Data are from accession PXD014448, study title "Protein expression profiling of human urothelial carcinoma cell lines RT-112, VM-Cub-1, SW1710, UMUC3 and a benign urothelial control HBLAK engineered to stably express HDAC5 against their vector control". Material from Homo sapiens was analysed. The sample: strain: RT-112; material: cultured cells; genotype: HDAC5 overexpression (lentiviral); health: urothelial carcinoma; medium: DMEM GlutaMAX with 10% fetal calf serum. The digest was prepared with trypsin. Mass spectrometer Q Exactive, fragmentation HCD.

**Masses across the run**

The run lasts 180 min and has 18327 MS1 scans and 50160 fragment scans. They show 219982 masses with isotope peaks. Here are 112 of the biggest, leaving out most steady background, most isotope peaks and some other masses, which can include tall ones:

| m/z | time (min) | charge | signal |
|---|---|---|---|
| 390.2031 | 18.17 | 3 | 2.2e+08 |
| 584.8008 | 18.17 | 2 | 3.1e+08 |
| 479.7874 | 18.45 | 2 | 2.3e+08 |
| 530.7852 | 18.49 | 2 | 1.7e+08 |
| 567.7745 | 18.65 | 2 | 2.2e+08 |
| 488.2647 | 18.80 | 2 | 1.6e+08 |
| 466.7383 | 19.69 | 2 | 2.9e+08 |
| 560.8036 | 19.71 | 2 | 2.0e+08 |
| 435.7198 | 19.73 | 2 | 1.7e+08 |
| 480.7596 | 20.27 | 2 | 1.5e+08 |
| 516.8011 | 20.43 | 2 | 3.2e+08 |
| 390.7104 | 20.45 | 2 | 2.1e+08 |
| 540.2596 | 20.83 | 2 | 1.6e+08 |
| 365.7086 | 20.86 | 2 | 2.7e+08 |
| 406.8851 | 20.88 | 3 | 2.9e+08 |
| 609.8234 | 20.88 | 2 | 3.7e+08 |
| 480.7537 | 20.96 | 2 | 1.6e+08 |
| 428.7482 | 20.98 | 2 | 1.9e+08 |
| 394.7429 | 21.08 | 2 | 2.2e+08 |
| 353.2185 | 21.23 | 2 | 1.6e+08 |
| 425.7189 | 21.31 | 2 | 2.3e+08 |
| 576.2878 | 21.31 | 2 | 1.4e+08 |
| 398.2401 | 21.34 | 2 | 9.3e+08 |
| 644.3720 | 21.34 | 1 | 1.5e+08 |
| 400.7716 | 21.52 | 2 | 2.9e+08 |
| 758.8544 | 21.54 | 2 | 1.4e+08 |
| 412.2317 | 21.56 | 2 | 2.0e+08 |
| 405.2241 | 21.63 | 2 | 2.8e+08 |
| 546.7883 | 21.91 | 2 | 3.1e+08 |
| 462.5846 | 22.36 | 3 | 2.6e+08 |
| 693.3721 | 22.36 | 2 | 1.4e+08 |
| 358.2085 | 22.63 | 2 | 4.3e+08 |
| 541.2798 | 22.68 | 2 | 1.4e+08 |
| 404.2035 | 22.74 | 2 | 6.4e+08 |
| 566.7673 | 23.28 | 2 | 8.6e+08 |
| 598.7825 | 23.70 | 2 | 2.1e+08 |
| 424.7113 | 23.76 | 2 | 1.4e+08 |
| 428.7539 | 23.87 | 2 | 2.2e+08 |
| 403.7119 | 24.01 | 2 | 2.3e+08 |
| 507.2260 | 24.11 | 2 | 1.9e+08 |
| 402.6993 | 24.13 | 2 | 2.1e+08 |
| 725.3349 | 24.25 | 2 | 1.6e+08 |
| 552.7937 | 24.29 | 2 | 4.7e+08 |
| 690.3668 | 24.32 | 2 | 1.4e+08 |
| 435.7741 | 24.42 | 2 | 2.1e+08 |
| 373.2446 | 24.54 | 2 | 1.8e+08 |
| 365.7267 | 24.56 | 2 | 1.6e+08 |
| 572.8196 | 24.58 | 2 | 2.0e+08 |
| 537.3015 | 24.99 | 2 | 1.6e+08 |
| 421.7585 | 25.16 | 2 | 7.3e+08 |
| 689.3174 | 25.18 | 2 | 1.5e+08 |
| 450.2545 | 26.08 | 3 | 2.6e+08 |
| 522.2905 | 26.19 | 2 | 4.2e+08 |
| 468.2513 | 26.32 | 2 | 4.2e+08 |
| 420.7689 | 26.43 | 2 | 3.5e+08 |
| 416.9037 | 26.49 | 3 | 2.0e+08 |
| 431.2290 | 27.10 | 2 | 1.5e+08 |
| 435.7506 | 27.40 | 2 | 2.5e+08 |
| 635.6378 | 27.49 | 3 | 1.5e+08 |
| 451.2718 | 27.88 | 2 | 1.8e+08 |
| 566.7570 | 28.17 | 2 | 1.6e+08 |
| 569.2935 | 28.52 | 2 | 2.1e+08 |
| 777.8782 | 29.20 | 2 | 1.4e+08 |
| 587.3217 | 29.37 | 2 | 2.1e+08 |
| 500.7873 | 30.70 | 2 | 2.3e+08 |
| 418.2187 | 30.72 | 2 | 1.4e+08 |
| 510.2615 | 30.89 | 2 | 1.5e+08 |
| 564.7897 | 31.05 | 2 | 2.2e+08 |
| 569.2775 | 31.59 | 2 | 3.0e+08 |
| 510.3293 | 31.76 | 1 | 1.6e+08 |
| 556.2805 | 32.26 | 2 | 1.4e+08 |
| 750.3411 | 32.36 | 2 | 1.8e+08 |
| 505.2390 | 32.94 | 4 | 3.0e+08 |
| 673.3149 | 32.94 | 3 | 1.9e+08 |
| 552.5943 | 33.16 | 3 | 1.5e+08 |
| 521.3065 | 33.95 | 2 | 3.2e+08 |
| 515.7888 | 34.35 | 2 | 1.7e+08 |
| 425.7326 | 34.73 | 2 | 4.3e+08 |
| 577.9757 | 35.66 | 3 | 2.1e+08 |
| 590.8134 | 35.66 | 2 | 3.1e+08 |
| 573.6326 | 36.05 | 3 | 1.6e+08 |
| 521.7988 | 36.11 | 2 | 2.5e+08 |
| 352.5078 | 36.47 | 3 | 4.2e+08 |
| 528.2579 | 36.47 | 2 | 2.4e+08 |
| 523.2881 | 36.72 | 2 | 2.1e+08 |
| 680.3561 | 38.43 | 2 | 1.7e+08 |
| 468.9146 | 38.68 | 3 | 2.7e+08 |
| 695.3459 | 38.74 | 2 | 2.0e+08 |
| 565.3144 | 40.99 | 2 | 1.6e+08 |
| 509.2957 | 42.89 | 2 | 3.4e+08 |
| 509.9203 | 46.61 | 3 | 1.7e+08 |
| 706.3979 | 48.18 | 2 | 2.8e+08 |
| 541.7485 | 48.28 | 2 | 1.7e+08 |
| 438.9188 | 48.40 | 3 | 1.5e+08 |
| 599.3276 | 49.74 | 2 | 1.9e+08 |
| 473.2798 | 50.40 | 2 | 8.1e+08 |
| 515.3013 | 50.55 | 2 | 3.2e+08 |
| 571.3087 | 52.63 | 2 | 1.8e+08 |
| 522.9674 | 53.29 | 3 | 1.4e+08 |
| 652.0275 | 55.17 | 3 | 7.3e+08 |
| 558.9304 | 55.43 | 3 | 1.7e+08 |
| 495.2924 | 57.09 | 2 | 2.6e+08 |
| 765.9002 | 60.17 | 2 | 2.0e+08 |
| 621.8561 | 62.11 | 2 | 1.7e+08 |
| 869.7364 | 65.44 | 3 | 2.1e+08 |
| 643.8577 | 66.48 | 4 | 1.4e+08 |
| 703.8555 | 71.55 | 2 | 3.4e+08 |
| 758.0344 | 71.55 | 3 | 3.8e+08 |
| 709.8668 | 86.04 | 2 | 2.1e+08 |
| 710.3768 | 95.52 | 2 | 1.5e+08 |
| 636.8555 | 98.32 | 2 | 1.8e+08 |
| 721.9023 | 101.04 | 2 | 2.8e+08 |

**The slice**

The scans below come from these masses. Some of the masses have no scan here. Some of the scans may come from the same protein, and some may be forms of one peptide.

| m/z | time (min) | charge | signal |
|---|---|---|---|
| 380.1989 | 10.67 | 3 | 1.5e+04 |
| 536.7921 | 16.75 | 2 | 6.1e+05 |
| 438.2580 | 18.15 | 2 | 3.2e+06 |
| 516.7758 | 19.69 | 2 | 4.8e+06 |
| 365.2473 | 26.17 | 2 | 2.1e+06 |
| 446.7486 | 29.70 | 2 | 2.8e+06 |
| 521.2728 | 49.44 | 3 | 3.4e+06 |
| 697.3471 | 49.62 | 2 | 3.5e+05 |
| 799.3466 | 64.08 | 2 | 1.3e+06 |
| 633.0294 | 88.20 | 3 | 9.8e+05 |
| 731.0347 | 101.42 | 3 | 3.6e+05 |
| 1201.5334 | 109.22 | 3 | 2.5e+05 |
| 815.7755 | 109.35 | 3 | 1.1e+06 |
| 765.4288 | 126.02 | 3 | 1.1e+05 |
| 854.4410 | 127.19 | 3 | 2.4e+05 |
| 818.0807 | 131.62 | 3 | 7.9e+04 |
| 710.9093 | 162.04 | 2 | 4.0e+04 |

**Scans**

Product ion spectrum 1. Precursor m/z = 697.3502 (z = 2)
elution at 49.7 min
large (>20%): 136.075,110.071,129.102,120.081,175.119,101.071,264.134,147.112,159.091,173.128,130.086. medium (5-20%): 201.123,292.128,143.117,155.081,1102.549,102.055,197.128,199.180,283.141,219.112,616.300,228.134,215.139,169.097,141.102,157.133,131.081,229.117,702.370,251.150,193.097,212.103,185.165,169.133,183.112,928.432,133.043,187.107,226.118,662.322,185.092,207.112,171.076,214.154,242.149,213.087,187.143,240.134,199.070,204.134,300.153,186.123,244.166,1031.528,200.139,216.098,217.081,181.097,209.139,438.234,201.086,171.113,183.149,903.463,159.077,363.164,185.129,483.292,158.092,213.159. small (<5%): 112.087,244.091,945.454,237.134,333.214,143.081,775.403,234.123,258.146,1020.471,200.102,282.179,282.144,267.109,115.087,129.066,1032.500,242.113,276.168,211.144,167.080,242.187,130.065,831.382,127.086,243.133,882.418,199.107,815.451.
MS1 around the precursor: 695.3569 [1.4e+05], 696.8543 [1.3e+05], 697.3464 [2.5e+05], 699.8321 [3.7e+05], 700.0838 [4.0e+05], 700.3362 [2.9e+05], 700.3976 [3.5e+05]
Fragment assignments: y1 +R (175.12); y5 (662.32); y6 +L (775.40); y7 +Q (903.46); y8 +Q (1031.53); y9 +A (1102.55); b1 +[Carbamidomethyl]-A (129.07); b2 +Y (292.13); b3 +A (363.16); y1-NH3 (158.09); a1 (101.07); a2 (264.13); immonium E (102.06); immonium R-NH3 (112.09); immonium Y (136.08); immonium W (159.09)
Plausible peptides:
  [Carbamidomethyl]-AYAQQLTEWAR	65%

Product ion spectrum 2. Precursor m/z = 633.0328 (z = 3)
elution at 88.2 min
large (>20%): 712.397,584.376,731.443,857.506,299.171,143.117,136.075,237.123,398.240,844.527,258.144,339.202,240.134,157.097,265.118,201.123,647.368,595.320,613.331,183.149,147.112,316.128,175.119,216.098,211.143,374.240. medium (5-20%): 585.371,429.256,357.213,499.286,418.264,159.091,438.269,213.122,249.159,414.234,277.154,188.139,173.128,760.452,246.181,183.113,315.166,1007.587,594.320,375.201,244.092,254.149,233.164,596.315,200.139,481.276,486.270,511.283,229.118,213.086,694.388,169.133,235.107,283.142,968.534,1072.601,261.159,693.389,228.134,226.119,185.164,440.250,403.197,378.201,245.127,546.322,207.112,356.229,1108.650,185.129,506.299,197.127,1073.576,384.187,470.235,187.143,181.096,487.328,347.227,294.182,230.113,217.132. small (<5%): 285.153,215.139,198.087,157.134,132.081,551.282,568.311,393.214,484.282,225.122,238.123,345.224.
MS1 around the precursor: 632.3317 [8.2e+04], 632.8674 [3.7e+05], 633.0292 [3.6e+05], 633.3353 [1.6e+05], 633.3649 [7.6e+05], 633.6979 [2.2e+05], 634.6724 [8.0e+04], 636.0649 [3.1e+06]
Fragment assignments: y1 +K (147.11); y2 +V (246.18); y3 +T (347.23); y4 +A (418.26); y5 +Q (546.32); y6 +T (647.37); y7 +L (760.45); y8 +P (857.51); y8++ (429.26); y10 +SQ (1072.60); b2 +[Carbamidomethyl]-LQ (299.17); b3 +V (398.24); b4 +T (499.29); b5 +N (613.33); b6 +V (712.40); y4-NH3++ (201.12); y9-NH3 (968.53); y9-H2O++ (484.28); b4-H2O (481.28); b5-H2O (595.32); b6-H2O (694.39); a1 (143.12); internal VTN (315.17); internal QPL (339.20); internal VTNV (414.23); internal QPLT (440.25); internal PLTQA (511.28)
Plausible peptides:
  [Carbamidomethyl]-LQVTNVLSQPLTQATVK	75%

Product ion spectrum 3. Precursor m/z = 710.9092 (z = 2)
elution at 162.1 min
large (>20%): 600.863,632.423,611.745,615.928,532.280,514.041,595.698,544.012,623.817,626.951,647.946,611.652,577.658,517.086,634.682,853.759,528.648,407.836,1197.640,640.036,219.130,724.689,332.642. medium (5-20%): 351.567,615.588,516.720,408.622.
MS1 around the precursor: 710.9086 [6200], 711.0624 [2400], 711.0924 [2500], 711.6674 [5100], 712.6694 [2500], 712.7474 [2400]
Fragment assignments: no ion series assigned
Plausible peptides: unidentified

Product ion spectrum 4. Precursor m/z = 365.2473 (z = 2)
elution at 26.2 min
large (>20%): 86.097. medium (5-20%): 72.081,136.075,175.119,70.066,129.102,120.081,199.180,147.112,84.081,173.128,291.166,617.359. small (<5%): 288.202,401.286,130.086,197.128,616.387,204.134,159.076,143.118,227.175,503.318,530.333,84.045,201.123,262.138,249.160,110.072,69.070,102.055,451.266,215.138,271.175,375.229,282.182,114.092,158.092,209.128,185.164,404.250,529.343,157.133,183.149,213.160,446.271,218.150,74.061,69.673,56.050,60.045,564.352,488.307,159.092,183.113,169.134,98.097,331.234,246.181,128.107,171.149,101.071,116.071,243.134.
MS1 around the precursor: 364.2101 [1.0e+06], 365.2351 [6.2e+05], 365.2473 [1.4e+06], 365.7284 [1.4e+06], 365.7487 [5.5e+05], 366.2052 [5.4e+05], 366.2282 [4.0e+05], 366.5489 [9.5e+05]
Fragment assignments: y1 +K (147.11); y2 +G (204.13); y3 +S (291.17); y4 +L (404.25); y5 +V (503.32); b2 +IL (227.18); y1-H2O (129.10); y1-NH3 (130.09); a2 (199.18); internal LS-CO (173.13); internal LS-H2O (183.11); internal LV-CO (185.16); internal LS (201.12); internal LV (213.16); immonium S (60.05); immonium V (72.08); immonium K-NH3 (84.08); immonium L/I (86.10)
Plausible peptides:
  ILVLSGK	95%

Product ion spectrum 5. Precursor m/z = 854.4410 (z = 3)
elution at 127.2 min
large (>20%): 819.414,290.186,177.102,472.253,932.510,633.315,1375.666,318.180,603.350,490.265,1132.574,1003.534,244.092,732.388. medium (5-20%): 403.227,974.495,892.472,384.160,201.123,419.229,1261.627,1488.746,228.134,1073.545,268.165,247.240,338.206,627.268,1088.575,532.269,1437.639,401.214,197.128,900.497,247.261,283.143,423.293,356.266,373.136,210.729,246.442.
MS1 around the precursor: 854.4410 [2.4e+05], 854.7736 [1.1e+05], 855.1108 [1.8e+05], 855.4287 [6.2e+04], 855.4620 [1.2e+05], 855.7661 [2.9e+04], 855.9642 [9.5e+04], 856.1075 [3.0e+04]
Fragment assignments: y3 +LDR (403.23); y4 +E (532.27); y5 +T (633.32); y6 +V (732.39); y7 +S (819.41); y8 +L (932.51); y9 +A (1003.53); y10 +E (1132.57); y11 +E (1261.63); y12 +N (1375.67); y13 +I (1488.75); b2 +[Carbamidomethyl]-FL (318.18); b3 +T (419.23); b4 +A (490.27); b5 +L (603.35); b9 (974.50); b10 +V (1073.55); b3-H2O (401.21); b4-H2O (472.25); a1 (177.10); a2 (290.19); internal LS (201.12); internal IN (228.13); internal QD (244.09); internal NEE (373.14)
Plausible peptides:
  [Carbamidomethyl]-FLTALAQDGVINEEALSVTELDR	75%

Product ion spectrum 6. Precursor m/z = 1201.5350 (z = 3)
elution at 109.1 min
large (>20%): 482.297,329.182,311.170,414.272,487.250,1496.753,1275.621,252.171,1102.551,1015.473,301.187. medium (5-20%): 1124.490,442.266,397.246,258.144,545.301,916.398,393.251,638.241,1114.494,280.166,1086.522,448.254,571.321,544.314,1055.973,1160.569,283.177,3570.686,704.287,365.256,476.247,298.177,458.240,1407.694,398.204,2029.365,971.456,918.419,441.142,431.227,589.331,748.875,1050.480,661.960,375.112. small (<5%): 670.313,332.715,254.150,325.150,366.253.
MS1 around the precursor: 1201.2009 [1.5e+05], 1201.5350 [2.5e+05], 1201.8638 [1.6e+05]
Fragment assignments: no ion series assigned
Plausible peptides: unidentified

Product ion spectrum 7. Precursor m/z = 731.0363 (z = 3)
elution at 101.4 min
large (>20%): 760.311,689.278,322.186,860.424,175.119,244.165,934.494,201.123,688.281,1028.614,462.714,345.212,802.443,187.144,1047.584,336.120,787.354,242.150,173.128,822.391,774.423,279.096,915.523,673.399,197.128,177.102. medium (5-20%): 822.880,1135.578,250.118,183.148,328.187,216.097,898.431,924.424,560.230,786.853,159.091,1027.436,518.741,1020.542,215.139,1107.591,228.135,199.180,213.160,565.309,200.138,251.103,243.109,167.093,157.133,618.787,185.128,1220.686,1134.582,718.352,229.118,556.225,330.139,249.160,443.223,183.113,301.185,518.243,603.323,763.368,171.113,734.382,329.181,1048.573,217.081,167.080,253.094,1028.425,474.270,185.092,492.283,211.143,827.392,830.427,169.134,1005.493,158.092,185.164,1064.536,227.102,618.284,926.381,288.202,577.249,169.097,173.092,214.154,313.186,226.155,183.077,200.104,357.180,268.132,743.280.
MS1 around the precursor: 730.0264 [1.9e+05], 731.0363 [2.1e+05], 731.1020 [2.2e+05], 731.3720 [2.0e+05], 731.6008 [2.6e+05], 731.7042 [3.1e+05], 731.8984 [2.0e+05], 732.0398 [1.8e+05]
Fragment assignments: y2 +PK (244.17); y3 +T (345.21); y4 +F (492.28); y8 (934.49); y9 +L (1047.58); b4 (560.23); b5 +E (689.28); b6 +A (760.31); y2-H2O (226.16); y3-NH3 (328.19); y4-H2O (474.27); y7-NH3 (830.43); y10-NH3++ (565.31); b8-H2O (926.38); b9-H2O (1027.44); a1 (177.10); internal LSQ (329.18); internal SQN (330.14); internal LSQN (443.22); internal PEEEA (556.23)
Plausible peptides:
  [Carbamidomethyl]-FPEEEAPSTVLSQNLFTPK	40%

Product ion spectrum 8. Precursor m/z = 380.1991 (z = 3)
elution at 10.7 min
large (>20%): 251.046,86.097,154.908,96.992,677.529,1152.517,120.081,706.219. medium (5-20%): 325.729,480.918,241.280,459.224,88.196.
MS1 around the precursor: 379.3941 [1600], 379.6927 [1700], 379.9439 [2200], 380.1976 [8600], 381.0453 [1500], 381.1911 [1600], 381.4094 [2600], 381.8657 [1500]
Fragment assignments: b4 (459.22)
Plausible peptides:
  SRSQSSSRSR with an M+1 precursor	45%

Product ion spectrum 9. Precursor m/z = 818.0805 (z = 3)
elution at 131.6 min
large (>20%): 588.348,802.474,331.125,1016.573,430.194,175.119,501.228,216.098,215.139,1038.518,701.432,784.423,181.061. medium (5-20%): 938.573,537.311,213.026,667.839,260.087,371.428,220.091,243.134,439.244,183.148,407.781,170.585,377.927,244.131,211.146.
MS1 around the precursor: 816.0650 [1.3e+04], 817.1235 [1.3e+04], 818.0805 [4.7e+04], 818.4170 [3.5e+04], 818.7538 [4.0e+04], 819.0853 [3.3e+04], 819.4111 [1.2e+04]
Fragment assignments: y1 +R (175.12); y6 (588.35); y7 +L (701.43); y8 +T (802.47); y10 +DV (1016.57); b2 +[Carbamidomethyl]-SD (260.09); b3 +A (331.13); b4 +V (430.19); b5 +A (501.23); internal TL (215.14); internal GSV (244.13)
Plausible peptides:
  [Carbamidomethyl]-SDAVALVDAFDFQDVTLGSVLGR	35%

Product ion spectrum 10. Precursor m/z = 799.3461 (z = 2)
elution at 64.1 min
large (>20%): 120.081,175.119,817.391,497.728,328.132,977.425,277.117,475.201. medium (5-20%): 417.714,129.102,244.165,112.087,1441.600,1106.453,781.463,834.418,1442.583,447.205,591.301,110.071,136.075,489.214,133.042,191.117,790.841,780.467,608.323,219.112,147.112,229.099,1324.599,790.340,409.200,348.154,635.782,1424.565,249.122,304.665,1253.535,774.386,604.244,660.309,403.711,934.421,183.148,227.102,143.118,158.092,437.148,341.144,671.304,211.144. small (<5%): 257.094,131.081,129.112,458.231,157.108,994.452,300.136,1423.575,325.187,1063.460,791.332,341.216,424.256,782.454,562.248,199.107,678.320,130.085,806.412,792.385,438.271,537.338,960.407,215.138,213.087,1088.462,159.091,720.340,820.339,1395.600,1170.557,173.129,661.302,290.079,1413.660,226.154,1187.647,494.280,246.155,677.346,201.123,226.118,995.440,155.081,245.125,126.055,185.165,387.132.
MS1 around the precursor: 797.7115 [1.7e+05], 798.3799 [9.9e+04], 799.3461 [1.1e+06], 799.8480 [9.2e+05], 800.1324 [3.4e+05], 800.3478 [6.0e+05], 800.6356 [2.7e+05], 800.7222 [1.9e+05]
Fragment assignments: no ion series assigned
Plausible peptides: unassigned

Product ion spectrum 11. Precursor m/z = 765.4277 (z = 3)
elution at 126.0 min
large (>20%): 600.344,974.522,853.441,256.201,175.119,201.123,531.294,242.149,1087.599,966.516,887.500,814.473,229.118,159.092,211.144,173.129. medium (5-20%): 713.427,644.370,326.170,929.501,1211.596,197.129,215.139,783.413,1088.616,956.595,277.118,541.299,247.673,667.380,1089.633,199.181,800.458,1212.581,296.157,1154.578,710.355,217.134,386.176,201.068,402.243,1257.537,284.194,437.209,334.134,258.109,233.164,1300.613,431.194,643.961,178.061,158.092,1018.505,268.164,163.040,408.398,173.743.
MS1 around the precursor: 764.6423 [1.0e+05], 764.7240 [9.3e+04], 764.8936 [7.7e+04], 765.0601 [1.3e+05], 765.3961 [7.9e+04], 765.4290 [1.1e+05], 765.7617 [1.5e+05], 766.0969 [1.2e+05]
Fragment assignments: y1 +R (175.12); y5 (600.34); y6 +L (713.43); y7 +S (800.46); y8 +S (887.50); y9 +S (974.52); y10 +L (1087.60); b2 +[Carbamidomethyl]-LL (284.19); b7 (667.38); b9 +AD (853.44); b10 +I (966.52); y1-NH3 (158.09); a2 (256.20); internal LS-CO (173.13); internal LS (201.12); internal LP (211.14); internal DI (229.12); internal LQ (242.15); internal AAD (258.11); internal LGP (268.16)
Plausible peptides:
  [Carbamidomethyl]-LLGPSAAADILQLSSSLPLQSR	50%

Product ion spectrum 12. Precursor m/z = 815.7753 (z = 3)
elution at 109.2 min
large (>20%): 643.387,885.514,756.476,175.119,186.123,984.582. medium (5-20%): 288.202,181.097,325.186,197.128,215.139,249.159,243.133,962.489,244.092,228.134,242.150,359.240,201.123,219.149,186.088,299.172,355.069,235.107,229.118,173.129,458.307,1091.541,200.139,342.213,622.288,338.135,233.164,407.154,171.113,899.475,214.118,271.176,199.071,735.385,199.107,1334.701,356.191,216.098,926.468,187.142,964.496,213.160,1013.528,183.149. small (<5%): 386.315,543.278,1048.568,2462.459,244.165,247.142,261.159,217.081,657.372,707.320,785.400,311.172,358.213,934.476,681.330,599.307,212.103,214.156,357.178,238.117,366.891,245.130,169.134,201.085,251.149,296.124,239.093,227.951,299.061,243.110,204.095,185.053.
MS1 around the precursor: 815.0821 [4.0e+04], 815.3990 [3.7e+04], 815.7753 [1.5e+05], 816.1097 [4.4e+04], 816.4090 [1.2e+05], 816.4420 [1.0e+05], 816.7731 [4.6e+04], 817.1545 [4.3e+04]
Fragment assignments: y1 +R (175.12); y2 +L (288.20); y3 +A (359.24); y4 +V (458.31); y6 +GQ (643.39); y7 +L (756.48); y8 +E (885.51); y9 +V (984.58); b2 +GK (186.12); b6 (657.37); y2-NH3 (271.18); y3-NH3 (342.21); internal PV-CO (169.13); internal LG (171.11); internal GQ (186.09); internal PV (197.13); internal VQ-CO (200.14); internal VE-CO (201.12); internal NV (214.12); internal QL-CO (214.16); internal LE-CO (215.14); internal EN-CO (216.10); internal FV-CO (219.15); internal VQ (228.13); internal VE (229.12); internal SF (235.11); internal QL (242.15); internal LE (243.13); internal EN (244.09); internal FP (245.13); internal FV (247.14); internal LGQ (299.17); internal PVQ (325.19); internal GQVA (356.19); internal LEN (357.18)
Plausible peptides:
  GKFPVQLENVDSFVELGQVALR	99%

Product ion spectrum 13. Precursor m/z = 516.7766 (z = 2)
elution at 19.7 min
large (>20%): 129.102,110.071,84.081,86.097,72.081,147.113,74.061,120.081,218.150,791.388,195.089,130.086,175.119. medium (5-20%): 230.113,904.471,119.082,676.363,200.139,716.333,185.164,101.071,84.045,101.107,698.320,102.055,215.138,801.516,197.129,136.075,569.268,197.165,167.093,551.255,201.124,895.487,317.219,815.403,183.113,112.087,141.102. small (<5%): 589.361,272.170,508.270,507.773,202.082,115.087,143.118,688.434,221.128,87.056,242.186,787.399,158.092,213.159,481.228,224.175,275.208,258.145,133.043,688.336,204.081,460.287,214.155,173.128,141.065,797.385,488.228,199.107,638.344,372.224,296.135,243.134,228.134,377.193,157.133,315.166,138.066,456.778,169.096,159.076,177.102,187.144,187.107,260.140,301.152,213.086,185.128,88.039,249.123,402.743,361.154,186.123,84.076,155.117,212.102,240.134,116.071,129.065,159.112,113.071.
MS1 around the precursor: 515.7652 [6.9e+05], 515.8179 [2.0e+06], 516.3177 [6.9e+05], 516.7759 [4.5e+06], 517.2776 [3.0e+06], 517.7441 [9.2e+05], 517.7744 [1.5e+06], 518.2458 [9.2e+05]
Fragment assignments: y1 +K (147.11); y2 +A (218.15); y3 +V (317.22); y6 +SSF (638.34); y9 +GTV (895.49); b2 +HG (195.09); b3 +T (296.14); b6 +VSS (569.27); b7 +F (716.33); b8 +V (815.40); y1-H2O (129.10); y1-NH3 (130.09); y2-H2O (200.14); y2-NH3 (201.12); b4-H2O (377.19); b6-H2O (551.26); b7-H2O (698.32); b8-H2O (797.39); a2 (167.09); a7 (688.34); precursor-H2O++ (507.77); precursor-NH3++ (508.27); internal GTV-H2O (240.13); internal GTV (258.15); immonium V (72.08); immonium T (74.06); immonium K-NH3 (84.08); immonium K (101.11); immonium H (110.07); immonium F (120.08)
Plausible peptides:
  HGTVSSFVAK	99%

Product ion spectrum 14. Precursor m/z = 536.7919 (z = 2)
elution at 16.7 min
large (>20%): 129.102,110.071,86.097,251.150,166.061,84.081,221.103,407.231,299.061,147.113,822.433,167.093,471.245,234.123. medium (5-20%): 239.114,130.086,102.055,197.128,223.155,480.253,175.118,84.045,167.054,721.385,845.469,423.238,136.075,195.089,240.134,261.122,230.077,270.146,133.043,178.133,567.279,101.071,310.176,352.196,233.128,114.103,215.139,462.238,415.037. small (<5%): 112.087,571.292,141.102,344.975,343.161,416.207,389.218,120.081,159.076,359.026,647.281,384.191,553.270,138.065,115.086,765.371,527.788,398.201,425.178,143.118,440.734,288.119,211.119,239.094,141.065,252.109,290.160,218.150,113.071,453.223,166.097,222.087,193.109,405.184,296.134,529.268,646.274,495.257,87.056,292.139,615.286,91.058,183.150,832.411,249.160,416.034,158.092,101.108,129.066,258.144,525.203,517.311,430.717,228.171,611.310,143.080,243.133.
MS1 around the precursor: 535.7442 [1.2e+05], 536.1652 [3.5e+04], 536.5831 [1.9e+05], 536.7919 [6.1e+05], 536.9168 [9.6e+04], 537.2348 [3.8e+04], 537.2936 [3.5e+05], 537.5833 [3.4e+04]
Fragment assignments: no ion series assigned
Plausible peptides: none found

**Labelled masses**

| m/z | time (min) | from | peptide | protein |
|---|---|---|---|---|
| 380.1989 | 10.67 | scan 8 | SRSQSSSRSR with an M+1 precursor (only a guess) | BCLAF1 (or a close relative), if the peptide is right |
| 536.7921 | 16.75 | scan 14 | not assigned | - |
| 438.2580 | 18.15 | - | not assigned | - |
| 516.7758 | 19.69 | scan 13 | HGTVSSFVAK | FBLN1 |
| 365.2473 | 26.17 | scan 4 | ILVLSGK | NUBP1 (or a close relative) |
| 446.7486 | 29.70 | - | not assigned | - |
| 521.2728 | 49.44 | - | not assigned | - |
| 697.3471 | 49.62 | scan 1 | [Carbamidomethyl]-AYAQQLTEWAR (uncertain) | PACSIN2, if the peptide is right |
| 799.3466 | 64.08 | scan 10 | not assigned | - |
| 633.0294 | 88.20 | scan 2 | [Carbamidomethyl]-LQVTNVLSQPLTQATVK (uncertain) | RPN2, if the peptide is right |
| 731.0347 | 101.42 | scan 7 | [Carbamidomethyl]-FPEEEAPSTVLSQNLFTPK (only a guess) | RPN2, if the peptide is right |
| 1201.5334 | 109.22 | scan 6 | not assigned | - |
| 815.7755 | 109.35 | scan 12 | GKFPVQLENVDSFVELGQVALR | NCSTN |
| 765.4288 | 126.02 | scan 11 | [Carbamidomethyl]-LLGPSAAADILQLSSSLPLQSR (uncertain) | HUWE1, if the peptide is right |
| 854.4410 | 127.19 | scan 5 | [Carbamidomethyl]-FLTALAQDGVINEEALSVTELDR (uncertain) | PDCD6IP, if the peptide is right |
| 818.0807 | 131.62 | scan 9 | [Carbamidomethyl]-SDAVALVDAFDFQDVTLGSVLGR (only a guess) | ACOX1, if the peptide is right |
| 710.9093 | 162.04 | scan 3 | not assigned | - |